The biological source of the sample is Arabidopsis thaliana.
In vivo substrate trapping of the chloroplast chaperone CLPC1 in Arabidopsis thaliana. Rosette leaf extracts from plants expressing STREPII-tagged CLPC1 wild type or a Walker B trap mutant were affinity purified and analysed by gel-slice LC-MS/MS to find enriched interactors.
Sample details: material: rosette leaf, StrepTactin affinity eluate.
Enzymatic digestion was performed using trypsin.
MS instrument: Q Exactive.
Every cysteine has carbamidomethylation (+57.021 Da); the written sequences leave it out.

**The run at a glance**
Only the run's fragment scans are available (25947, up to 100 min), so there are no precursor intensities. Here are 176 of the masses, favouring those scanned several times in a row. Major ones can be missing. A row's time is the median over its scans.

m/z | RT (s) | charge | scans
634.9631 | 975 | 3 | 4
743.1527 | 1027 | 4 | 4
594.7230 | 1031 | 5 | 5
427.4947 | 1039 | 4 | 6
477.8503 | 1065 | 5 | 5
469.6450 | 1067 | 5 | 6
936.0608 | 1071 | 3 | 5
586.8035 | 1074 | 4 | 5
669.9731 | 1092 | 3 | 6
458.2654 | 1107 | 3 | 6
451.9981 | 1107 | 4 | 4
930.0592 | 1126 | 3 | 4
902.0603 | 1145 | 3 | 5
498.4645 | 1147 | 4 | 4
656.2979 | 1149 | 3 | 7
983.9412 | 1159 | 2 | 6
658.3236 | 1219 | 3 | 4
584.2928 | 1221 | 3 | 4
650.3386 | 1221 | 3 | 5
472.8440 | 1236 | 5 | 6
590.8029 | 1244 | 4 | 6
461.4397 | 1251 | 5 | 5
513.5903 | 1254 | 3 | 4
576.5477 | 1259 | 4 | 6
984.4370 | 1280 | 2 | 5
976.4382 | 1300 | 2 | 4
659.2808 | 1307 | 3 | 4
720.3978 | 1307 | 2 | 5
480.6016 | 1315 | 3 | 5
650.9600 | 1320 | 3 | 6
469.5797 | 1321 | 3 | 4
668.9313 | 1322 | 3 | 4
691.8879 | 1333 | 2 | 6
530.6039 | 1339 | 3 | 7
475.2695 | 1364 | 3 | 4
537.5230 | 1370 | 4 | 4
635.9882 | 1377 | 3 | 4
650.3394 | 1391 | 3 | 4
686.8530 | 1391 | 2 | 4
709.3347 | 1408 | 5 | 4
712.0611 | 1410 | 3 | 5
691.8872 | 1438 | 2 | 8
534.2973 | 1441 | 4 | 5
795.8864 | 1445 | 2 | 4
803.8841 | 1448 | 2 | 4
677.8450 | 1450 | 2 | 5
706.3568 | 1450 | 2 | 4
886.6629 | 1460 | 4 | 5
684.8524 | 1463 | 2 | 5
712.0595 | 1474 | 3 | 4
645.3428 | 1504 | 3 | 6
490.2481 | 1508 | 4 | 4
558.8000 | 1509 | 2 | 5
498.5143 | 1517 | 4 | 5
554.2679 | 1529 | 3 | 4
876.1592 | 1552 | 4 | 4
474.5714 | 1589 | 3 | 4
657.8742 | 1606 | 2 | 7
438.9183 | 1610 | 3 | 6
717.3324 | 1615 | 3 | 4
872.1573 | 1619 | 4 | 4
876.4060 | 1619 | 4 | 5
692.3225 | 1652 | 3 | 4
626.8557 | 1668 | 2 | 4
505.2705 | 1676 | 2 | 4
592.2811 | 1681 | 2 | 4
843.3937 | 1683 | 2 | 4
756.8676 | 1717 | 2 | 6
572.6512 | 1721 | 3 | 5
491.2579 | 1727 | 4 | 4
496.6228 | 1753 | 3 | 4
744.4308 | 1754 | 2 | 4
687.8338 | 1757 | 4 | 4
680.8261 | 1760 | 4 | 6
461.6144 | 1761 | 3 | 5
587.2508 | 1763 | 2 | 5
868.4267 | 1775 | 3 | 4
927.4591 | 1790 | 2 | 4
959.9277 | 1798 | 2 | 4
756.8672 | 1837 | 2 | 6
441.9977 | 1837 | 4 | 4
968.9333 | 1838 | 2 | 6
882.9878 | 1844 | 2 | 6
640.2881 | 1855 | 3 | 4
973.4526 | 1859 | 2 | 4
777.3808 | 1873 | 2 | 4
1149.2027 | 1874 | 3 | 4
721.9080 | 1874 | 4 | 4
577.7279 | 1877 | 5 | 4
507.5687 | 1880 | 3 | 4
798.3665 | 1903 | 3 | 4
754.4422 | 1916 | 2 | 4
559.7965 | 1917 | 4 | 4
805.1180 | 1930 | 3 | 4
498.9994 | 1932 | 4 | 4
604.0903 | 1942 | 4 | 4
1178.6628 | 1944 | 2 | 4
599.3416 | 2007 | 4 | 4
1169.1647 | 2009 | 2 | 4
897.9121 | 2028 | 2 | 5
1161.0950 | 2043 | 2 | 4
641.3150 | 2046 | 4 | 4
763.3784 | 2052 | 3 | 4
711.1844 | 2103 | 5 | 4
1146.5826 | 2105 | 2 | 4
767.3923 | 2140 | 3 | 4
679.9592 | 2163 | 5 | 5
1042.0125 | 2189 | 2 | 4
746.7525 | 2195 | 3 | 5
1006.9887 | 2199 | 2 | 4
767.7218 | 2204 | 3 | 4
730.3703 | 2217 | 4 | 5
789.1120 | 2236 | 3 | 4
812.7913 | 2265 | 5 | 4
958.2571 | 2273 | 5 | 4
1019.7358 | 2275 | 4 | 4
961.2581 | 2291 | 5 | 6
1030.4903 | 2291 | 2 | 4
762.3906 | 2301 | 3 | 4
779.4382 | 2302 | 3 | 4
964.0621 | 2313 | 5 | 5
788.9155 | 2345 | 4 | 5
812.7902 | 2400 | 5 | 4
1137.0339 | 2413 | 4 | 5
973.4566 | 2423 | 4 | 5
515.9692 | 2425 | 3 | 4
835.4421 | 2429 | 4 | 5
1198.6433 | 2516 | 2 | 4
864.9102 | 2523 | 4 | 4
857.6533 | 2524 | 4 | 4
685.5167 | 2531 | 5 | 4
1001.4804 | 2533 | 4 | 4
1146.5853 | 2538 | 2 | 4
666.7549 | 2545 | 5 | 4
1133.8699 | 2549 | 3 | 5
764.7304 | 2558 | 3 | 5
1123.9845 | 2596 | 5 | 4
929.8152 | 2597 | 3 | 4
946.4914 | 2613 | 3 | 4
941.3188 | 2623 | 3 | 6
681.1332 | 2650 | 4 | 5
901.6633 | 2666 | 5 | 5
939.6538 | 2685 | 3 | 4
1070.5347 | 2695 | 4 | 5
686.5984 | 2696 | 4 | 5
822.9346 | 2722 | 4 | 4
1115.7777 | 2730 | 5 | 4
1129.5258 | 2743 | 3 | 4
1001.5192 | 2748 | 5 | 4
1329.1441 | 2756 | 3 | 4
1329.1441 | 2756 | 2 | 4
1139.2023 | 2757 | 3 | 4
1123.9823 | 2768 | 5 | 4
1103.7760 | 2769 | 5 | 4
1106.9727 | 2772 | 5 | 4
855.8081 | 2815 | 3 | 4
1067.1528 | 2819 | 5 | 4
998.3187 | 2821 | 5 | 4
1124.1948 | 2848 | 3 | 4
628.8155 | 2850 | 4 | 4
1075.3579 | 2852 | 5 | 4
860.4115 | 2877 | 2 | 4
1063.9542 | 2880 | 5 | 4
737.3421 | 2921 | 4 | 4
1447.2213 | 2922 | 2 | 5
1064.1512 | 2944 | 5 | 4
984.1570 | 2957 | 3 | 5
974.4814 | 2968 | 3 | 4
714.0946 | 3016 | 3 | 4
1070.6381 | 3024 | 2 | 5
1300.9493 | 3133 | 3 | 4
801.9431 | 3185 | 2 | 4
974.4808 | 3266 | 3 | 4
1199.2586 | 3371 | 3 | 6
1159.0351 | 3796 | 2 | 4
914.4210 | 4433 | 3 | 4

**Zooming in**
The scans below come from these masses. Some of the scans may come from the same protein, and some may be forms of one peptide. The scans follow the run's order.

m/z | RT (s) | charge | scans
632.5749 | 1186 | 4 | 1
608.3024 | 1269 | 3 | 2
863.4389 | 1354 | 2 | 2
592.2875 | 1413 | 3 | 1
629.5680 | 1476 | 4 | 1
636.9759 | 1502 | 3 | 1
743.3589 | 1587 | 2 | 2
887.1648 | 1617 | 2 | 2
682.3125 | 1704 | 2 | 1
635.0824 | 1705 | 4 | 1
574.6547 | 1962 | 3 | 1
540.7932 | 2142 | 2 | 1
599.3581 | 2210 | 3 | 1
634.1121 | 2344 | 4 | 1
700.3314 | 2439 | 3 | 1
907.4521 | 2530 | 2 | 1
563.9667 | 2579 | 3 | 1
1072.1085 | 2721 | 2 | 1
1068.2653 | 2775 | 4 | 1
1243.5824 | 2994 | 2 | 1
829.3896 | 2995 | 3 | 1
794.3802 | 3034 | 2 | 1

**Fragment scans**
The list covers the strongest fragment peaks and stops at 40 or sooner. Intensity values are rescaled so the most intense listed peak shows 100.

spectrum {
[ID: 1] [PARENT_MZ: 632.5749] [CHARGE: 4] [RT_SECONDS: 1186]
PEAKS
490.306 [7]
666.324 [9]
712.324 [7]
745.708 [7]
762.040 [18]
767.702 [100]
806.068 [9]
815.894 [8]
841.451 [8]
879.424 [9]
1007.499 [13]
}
Candidate: IISSIEQKEESRGNDDHVTTIR (60%) or something unlisted (40%)
Protein: 14-3-3-like protein GF14 phi (GRF4, P46077), if the peptide is right
Ions assigned:
490.306	y4
841.451	y7
1007.499	y17^2+
767.702	y20^3+

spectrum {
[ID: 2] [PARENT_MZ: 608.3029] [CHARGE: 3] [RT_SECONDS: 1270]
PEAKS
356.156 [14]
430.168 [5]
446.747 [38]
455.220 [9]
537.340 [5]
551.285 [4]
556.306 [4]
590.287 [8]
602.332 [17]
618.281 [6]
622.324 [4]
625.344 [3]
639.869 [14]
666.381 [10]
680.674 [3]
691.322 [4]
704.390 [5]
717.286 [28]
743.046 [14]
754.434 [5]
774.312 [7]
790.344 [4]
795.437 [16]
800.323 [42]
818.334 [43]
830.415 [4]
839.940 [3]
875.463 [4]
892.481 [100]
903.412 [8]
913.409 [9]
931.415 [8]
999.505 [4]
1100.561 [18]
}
Candidate: HYETGETLPEEVYKK (99%)
Protein: Organellar oligopeptidase A, chloroplastic/mitochondrial (OOP, Q94AM1)
Ions assigned:
537.340	y4
666.381	y5
795.437	y6
892.481	y7
446.747	y7^2+
430.168	b3
717.286	b6
818.334	b7
931.415	b8
875.463	y7-NH3
800.323	b7-H2O
913.409	b8-H2O
790.344	a7
618.281	internal PEEVY

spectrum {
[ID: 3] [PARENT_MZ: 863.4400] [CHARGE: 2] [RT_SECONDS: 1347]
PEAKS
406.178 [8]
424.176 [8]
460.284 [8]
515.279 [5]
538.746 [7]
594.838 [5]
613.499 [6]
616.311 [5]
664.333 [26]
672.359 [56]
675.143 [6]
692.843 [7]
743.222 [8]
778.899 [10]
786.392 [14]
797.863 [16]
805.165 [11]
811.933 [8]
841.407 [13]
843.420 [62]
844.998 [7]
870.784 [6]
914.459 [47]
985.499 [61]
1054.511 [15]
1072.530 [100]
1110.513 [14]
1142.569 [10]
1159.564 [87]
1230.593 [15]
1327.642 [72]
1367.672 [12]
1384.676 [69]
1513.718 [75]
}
Candidate: IVEGPASSAAGNPDEIAK (99%)
Protein: Pyrophosphate--fructose 6-phosphate 1-phosphotransferase subunit beta 1 (PFP-BETA1, Q8W4M5)
Ions assigned:
460.284	y4
672.359	y6
786.392	y7
843.420	y8
914.459	y9
985.499	y10
1072.530	y11
1159.564	y12
1230.593	y13
1327.642	y14
664.333	y14^2+
1384.676	y15
692.843	y15^2+
1513.718	y16
1054.511	b12

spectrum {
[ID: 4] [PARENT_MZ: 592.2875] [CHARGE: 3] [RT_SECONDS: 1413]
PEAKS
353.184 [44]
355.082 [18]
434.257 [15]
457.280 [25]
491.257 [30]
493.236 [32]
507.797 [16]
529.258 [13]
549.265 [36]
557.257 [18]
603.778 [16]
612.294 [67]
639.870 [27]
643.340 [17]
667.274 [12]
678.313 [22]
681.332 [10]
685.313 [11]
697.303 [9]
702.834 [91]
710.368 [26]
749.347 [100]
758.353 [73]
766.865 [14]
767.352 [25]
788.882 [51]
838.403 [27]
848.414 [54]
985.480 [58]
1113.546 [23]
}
Candidate: ELQYQQHVAEMEAAK (99%)
Protein: ABC transporter F family member 3 (ABCF3, Q8H0V6)
Ions assigned:
549.265	y5
678.313	y6
749.347	y7
848.414	y8
985.480	y9
493.236	y9^2+
1113.546	y10
702.834	y12^2+
766.865	y13^2+
612.294	y11-H2O^2+
758.353	y13-NH3^2+
353.184	b3-H2O

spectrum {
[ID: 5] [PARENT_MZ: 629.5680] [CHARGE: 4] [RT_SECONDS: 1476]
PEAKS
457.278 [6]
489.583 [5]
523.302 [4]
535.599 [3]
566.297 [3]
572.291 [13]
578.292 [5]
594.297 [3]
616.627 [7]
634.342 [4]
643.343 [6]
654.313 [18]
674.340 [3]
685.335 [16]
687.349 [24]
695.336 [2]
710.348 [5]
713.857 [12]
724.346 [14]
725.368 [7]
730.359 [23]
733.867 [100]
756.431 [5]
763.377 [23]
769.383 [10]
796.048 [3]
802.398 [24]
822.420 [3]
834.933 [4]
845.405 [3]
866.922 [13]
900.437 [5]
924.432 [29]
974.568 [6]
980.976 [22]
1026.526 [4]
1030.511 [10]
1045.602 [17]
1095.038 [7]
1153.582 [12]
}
Candidate: LNVEVIDEHPPESRPESSPVER (99%)
Protein: GRR1-like protein 1 (GRH1, Q9ZR12)
Ions assigned:
674.340	y6
900.437	y8
572.291	y10^2+
685.335	y12^2+
733.867	y13^2+
489.583	y13^3+
802.398	y14^2+
866.922	y15^2+
924.432	y16^2+
616.627	y16^3+
980.976	y17^2+
654.313	y17^3+
1030.511	y18^2+
687.349	y18^3+
1095.038	y19^2+
763.377	y20^3+
730.359	b13^2+

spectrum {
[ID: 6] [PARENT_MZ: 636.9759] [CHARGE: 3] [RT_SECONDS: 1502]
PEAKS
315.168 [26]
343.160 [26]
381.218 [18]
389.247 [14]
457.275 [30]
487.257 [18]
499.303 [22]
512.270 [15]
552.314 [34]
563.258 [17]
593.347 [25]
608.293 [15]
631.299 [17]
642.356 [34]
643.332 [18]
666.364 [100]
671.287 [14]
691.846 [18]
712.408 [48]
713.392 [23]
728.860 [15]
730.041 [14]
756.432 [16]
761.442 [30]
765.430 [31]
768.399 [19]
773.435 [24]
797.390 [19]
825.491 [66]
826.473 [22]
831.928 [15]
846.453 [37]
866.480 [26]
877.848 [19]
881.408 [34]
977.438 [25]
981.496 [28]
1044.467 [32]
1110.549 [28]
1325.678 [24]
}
Candidate: DLSHMSKEDTVNYITR (99%)
Protein: NAD-dependent malic enzyme 2, mitochondrial (NAD-ME2, Q8L7K9)
Ions assigned:
389.247	y3
552.314	y4
666.364	y5
765.430	y6
866.480	y7
981.496	y8
1110.549	y9
1325.678	y11
728.860	y12^2+
797.390	y13^2+
671.287	b6
631.299	precursor-NH3^3+
315.168	internal TVN

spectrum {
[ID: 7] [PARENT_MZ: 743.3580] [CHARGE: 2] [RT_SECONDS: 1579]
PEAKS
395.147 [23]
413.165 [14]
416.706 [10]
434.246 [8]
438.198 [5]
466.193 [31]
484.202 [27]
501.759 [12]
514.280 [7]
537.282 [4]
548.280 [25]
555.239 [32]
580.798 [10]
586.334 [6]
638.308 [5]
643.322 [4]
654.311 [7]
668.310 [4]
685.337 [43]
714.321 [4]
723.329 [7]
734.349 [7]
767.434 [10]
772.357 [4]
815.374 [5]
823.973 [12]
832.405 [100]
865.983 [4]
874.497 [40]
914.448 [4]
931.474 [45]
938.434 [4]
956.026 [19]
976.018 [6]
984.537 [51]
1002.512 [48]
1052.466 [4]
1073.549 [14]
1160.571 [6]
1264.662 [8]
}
Candidate: (-17.03)-QVDSAAVFHNASTR (99%)
Protein: Delta-1-pyrroline-5-carboxylate synthase A (P5CSA, P54887) (or a close relative)
Ions assigned:
548.280	y5
685.337	y6
832.405	y7
416.706	y7^2+
931.474	y8
1002.512	y9
501.759	y9^2+
1073.549	y10
537.282	y10^2+
1160.571	y11
580.798	y11^2+
638.308	y12^2+
413.165	b4
484.202	b5
555.239	b6
654.311	b7
938.434	b9
1052.466	b10
668.310	y6-NH3
815.374	y7-NH3
914.448	y8-NH3
466.193	b5-H2O
734.349	precursor-H2O^2+

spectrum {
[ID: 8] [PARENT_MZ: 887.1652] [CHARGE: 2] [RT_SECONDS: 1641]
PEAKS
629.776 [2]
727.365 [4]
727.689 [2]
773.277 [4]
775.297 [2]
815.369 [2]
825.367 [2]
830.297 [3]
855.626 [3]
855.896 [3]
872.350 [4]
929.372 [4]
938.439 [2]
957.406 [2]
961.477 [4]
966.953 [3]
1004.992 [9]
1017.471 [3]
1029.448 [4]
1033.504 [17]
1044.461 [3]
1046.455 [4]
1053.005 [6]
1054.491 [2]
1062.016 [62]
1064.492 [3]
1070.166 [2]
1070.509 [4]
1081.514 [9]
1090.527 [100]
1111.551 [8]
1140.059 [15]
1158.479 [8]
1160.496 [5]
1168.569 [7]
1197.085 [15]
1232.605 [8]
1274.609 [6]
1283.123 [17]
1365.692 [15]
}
Candidate: not identified

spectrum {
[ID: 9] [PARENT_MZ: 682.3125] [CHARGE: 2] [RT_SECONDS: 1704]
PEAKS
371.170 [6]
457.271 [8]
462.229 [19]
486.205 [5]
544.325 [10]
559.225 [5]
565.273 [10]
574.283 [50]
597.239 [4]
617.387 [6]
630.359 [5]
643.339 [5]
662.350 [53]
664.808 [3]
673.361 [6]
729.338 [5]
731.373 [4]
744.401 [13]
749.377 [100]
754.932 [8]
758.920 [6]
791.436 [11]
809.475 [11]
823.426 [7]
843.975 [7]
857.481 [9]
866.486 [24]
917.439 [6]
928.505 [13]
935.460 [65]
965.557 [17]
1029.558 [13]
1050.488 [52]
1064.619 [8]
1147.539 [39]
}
Candidate: ESPDWSSLSEAR (99%)
Protein: Organellar oligopeptidase A, chloroplastic/mitochondrial (OOP, Q94AM1)
Ions assigned:
462.229	y4
662.350	y6
749.377	y7
935.460	y8
1050.488	y9
1147.539	y10
574.283	y10^2+
731.373	y7-H2O
917.439	y8-H2O
565.273	y10-H2O^2+
597.239	b5-H2O

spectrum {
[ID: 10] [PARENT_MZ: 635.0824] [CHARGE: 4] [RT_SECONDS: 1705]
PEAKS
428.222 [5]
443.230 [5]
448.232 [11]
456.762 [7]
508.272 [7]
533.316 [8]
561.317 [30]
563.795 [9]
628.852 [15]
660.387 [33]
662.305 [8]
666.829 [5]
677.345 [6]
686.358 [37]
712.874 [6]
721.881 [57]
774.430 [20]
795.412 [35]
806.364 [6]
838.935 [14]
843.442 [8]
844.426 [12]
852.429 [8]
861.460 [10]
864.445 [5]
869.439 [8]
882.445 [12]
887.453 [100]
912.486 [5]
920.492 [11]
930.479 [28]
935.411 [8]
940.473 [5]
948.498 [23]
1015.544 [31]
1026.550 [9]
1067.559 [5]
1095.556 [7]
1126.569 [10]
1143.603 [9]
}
Candidate: YRQLVNSSFADLQKPQTELDGK (99%)
Protein: Delta-1-pyrroline-5-carboxylate synthase A (P5CSA, P54887)
Ions assigned:
887.453	y8
1015.544	y9
508.272	y9^2+
1143.603	y10
628.852	y11^2+
686.358	y12^2+
721.881	y13^2+
795.412	y14^2+
838.935	y15^2+
882.445	y16^2+
448.232	b3
561.317	b4
660.387	b5
774.430	b6
861.460	b7
948.498	b8
1095.556	b9
869.439	y8-H2O
1126.569	y10-NH3
563.795	y10-NH3^2+
677.345	y12-H2O^2+
712.874	y13-H2O^2+
843.442	b7-H2O
844.426	b7-NH3
930.479	b8-H2O
920.492	a8

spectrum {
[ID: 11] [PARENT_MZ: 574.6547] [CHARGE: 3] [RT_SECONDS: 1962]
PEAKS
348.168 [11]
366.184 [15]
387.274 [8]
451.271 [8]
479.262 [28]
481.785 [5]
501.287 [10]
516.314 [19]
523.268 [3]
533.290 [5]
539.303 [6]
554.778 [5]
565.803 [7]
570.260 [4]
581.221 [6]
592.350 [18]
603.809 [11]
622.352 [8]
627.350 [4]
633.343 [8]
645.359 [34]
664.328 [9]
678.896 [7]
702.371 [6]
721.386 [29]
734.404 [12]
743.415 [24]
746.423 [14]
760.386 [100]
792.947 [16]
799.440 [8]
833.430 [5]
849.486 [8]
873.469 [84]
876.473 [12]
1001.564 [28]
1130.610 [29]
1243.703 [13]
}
Candidate: HVEIIEKIDEELVR (99%)
Protein: Alpha-glucan phosphorylase 1 (PHS1, Q9LIB2)
Ions assigned:
387.274	y3
516.314	y4
645.359	y5
760.386	y6
873.469	y7
1001.564	y8
501.287	y8^2+
1130.610	y9
565.803	y9^2+
1243.703	y10
622.352	y10^2+
678.896	y11^2+
743.415	y12^2+
792.947	y13^2+
366.184	b3
479.262	b4
592.350	b5
721.386	b6
849.486	b7
481.785	b8^2+
539.303	b9^2+
627.350	y5-H2O
734.404	y12-H2O^2+
348.168	b3-H2O
451.271	a4

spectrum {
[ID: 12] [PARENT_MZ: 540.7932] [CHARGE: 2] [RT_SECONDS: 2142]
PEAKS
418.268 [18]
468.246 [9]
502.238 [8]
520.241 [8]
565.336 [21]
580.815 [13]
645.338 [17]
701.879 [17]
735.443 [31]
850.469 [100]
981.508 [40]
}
Candidate: VMDGLFSLAK (99%)
Protein: Organellar oligopeptidase A, chloroplastic/mitochondrial (OOP, Q94AM1)
Ions assigned:
418.268	y4
565.336	y5
735.443	y7
850.469	y8
981.508	y9

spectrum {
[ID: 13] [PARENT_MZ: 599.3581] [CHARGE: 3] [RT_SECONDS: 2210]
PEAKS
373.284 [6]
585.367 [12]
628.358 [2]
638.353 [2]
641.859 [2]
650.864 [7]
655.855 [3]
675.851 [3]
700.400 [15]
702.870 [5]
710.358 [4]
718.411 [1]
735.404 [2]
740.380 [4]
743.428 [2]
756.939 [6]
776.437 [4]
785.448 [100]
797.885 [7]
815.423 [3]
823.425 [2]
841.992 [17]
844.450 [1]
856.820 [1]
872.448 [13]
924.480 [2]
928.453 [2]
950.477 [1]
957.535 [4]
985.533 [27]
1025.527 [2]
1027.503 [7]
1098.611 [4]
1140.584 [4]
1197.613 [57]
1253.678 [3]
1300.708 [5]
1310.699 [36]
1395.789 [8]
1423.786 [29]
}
Candidate: LIGLVTSREEIPDLLK (99%)
Protein: Delta-1-pyrroline-5-carboxylate synthase A (P5CSA, P54887) (or a close relative)
Ions assigned:
373.284	y3
585.367	y5
1300.708	y11
650.864	y11^2+
700.400	y12^2+
756.939	y13^2+
785.448	y14^2+
841.992	y15^2+
1098.611	b10
1423.786	b13
641.859	y11-H2O^2+
776.437	y14-H2O^2+
1395.789	a13

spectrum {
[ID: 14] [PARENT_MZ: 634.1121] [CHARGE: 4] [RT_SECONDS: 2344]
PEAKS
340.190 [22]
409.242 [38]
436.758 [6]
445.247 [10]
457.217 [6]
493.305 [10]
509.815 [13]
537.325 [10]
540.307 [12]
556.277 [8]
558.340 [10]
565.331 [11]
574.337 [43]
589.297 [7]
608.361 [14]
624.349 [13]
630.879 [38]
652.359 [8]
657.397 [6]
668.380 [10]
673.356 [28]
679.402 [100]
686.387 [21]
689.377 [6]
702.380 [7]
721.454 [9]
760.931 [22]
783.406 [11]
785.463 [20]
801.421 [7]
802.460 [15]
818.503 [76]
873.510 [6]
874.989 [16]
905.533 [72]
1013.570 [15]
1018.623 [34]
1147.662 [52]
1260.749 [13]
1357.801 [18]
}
Candidate: LVQPTFVLDYPIEISPLAKPHR (99%)
Protein: Lysine--tRNA ligase, chloroplastic/mitochondrial (OVA5, Q9LJE2)
Ions assigned:
537.325	y4
608.361	y5
721.454	y6
818.503	y7
905.533	y8
1018.623	y9
509.815	y9^2+
1147.662	y10
574.337	y10^2+
1260.749	y11
630.879	y11^2+
1357.801	y12
679.402	y12^2+
760.931	y13^2+
874.989	y15^2+
686.387	b6
785.463	b7
1013.570	b9
565.331	y10-H2O^2+
668.380	b6-H2O
340.190	internal PIE
445.247	internal PTFV
540.307	internal PIEIS
673.356	internal PTFVLD

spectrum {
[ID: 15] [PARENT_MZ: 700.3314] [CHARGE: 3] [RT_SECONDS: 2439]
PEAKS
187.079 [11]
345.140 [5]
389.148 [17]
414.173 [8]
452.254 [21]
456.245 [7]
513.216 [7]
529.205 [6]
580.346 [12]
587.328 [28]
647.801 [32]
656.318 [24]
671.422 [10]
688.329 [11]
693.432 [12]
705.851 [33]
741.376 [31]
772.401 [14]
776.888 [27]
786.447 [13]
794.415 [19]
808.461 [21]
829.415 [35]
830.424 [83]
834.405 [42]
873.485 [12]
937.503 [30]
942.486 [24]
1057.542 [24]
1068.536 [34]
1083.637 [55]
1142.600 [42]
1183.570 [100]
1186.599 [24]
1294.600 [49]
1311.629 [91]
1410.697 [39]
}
Candidate: SASWDAAVQDMEDLKSFAK (99%)
Protein: Organellar oligopeptidase A, chloroplastic/mitochondrial (OOP, Q94AM1)
Ions assigned:
452.254	y4
580.346	y5
693.432	y6
808.461	y7
937.503	y8
1068.536	y9
1183.570	y10
1311.629	y11
656.318	y11^2+
1410.697	y12
705.851	y12^2+
741.376	y13^2+
776.888	y14^2+
834.405	y15^2+
1294.600	y11-NH3
647.801	y11-NH3^2+
414.173	b4-H2O
529.205	b5-H2O
389.148	internal SWD

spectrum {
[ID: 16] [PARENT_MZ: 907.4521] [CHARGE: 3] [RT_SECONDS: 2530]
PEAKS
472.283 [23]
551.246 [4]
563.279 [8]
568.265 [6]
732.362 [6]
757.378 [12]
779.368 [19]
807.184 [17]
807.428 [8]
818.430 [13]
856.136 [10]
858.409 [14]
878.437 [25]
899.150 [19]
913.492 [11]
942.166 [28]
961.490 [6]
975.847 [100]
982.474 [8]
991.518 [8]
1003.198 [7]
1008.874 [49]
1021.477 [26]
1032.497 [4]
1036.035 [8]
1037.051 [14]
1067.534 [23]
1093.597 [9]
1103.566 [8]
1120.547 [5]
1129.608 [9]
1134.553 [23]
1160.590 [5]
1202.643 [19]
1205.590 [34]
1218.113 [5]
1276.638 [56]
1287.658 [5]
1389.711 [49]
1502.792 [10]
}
Candidate: unidentified

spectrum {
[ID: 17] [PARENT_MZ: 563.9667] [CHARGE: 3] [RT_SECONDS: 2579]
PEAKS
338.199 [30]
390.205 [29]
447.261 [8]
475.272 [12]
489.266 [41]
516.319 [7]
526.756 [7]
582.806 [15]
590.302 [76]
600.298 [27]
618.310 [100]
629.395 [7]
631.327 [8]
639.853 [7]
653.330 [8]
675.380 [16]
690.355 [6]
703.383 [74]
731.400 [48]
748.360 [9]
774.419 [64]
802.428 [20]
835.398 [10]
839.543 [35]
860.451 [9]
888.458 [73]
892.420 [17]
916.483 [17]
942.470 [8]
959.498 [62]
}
Candidate: (-17.03)-QILHDIANALEVNEK (99%)
Protein: Delta-1-pyrroline-5-carboxylate synthase B (P5CSB, P54888)
Ions assigned:
390.205	y3
489.266	y4
618.310	y5
731.400	y6
802.428	y7
916.483	y8
475.272	b4
590.302	b5
703.383	b6
774.419	b7
888.458	b8
959.498	b9
600.298	y5-H2O
942.470	b9-NH3

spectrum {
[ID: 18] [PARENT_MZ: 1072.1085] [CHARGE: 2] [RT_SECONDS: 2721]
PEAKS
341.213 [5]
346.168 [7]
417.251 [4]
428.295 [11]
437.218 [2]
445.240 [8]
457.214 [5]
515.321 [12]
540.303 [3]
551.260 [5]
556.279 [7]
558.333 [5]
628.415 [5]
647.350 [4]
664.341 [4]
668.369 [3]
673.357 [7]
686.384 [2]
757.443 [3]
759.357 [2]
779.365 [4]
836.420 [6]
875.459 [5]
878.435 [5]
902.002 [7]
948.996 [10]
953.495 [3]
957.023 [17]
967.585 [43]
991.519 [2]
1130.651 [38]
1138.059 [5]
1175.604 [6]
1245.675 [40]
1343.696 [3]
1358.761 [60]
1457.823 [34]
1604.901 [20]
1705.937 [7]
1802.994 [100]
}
Relative to scan 14, the neutral mass is about 390.22 Da lighter. Recurring here: scan 14's b6. Shifted by that mass: scan 14's y7 to 428.295 (y4 here), y8 to 515.321 (y5 here), y9 to 628.415 (y6 here), y10 to 757.443 (y7 here), y12 to 967.585 (y9 here).
Candidate: LVQPTFVLDYPIEISPLAK (99%)
Protein: Lysine--tRNA ligase, chloroplastic/mitochondrial (OVA5, Q9LJE2)
Ions assigned:
428.295	y4
515.321	y5
628.415	y6
757.443	y7
967.585	y9
1130.651	y10
1245.675	y11
1358.761	y12
1457.823	y13
1604.901	y14
1705.937	y15
1802.994	y16
902.002	y16^2+
341.213	b3
686.384	b6
957.023	y17-H2O^2+
668.369	b6-H2O
540.303	internal PIEIS
558.333	internal PTFVL
673.357	internal PTFVLD

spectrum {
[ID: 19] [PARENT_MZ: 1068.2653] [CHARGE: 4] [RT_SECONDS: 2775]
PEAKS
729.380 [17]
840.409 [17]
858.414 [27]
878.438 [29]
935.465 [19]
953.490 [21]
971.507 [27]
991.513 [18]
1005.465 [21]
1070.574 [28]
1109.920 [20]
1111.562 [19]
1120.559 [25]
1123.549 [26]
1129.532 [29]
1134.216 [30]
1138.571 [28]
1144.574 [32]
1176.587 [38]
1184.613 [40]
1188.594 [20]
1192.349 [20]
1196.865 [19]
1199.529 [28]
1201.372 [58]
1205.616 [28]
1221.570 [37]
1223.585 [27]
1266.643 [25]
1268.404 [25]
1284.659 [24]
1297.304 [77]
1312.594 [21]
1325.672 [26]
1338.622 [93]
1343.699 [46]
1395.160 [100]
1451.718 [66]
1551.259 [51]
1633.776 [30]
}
Candidate: VTGNTGDVNFYAQLIDDAEGLEKIENLQSHDNSEIYEK at M+1 (60%) or something unlisted (40%)
Protein: Importin subunit alpha-2 (IMPA2, F4JL11), if the peptide is right
Ions assigned:
1123.549	y19^2+
1223.585	y21^2+
1338.622	y23^2+
1395.160	y24^2+
1451.718	y25^2+
1551.259	y27^2+
1005.465	b10
1221.570	b12-H2O

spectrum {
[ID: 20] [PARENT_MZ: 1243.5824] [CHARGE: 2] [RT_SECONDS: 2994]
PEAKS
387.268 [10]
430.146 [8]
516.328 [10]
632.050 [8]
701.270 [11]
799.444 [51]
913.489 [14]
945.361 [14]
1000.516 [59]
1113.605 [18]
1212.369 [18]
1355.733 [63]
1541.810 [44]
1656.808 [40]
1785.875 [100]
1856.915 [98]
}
Candidate: DGQEEAAEDWLELSNPWEIVR (99%)
Protein: Alpha-glucan phosphorylase 1 (PHS1, Q9LIB2)
Ions assigned:
387.268	y3
799.444	y6
913.489	y7
1000.516	y8
1113.605	y9
1355.733	y11
1541.810	y12
1656.808	y13
1785.875	y14
1856.915	y15
701.270	b7

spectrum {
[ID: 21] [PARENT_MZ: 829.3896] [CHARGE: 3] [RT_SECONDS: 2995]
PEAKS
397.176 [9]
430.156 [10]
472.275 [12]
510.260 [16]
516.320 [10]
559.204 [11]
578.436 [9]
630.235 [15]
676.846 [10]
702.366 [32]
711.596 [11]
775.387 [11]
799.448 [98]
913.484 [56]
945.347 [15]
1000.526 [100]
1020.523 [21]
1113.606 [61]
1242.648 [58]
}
The same neutral mass as scan 20, at another charge and at about the same time. The peaks in common include that scan's y6, y7, y8 and y9.
Candidate: DGQEEAAEDWLELSNPWEIVR (99%)
Protein: Alpha-glucan phosphorylase 1 (PHS1, Q9LIB2)
Ions assigned:
516.320	y4
799.448	y6
913.484	y7
1000.526	y8
1113.606	y9
1242.648	y10
430.156	b4
559.204	b5
630.235	b6
945.347	b9

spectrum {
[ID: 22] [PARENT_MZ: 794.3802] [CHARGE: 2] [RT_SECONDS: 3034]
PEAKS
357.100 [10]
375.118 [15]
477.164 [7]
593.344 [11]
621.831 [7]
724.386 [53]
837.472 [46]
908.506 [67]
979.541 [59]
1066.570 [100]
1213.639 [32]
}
Candidate: DGSDFSAAIMSALFR (99%)
Protein: Bifunctional aspartokinase/homoserine dehydrogenase 1, chloroplastic (AKHSDH1, Q9SA18)
Ions assigned:
593.344	y5
724.386	y6
837.472	y7
908.506	y8
979.541	y9
1066.570	y10
1213.639	y11
375.118	b4
357.100	b4-H2O

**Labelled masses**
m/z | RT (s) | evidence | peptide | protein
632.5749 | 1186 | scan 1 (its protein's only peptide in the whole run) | IISSIEQKEESRGNDDHVTTIR (uncertain) | GRF4, if the peptide is right (rests on one peptide)
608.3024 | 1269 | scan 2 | HYETGETLPEEVYKK | OOP
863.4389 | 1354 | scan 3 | IVEGPASSAAGNPDEIAK | PFP-BETA1
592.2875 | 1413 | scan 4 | ELQYQQHVAEMEAAK | ABCF3
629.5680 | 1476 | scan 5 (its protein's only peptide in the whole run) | LNVEVIDEHPPESRPESSPVER | GRH1 (rests on one peptide)
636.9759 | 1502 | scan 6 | DLSHMSKEDTVNYITR | NAD-ME2
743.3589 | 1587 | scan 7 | (-17.03)-QVDSAAVFHNASTR | P5CSA (or a close relative)
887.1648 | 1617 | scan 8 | not assigned | -
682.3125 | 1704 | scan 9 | ESPDWSSLSEAR | OOP
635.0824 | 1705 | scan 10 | YRQLVNSSFADLQKPQTELDGK | P5CSA
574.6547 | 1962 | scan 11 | HVEIIEKIDEELVR | PHS1
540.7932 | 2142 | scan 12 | VMDGLFSLAK | OOP
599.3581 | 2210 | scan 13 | LIGLVTSREEIPDLLK | P5CSA (or a close relative)
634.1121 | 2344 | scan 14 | LVQPTFVLDYPIEISPLAKPHR | OVA5
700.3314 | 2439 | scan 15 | SASWDAAVQDMEDLKSFAK | OOP
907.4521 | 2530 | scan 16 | not assigned | -
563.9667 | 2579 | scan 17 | (-17.03)-QILHDIANALEVNEK | P5CSB
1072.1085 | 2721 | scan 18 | LVQPTFVLDYPIEISPLAK | OVA5
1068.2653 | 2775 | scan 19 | VTGNTGDVNFYAQLIDDAEGLEKIENLQSHDNSEIYEK at M+1 (uncertain) | IMPA2, if the peptide is right
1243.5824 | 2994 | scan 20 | DGQEEAAEDWLELSNPWEIVR | PHS1
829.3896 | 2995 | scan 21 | DGQEEAAEDWLELSNPWEIVR | PHS1
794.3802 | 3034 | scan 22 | DGSDFSAAIMSALFR | AKHSDH1

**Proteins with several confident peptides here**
- Scans 2, 9, 12 and 15: 4 peptides of Organellar oligopeptidase A, chloroplastic/mitochondrial (OOP, Q94AM1). These scans cover residues 209-220, 398-416, 459-468 and 623-637 of its 791 residues.
- Scans 7, 10 and 13: 3 peptides of Delta-1-pyrroline-5-carboxylate synthase A (P5CSA, P54887). These scans cover residues 72-93, 464-479 and 642-655 of its 717 residues. 2 of the peptides could also come from a close relative.
- Scans 11, 20 and 21: 2 peptides of Alpha-glucan phosphorylase 1 (PHS1, Q9LIB2). These scans cover residues 242-262 and 465-478 of its 962 residues.
- Scans 14 and 18: 2 peptides of Lysine--tRNA ligase, chloroplastic/mitochondrial (OVA5, Q9LJE2). These scans cover residues 461-482 of its 602 residues.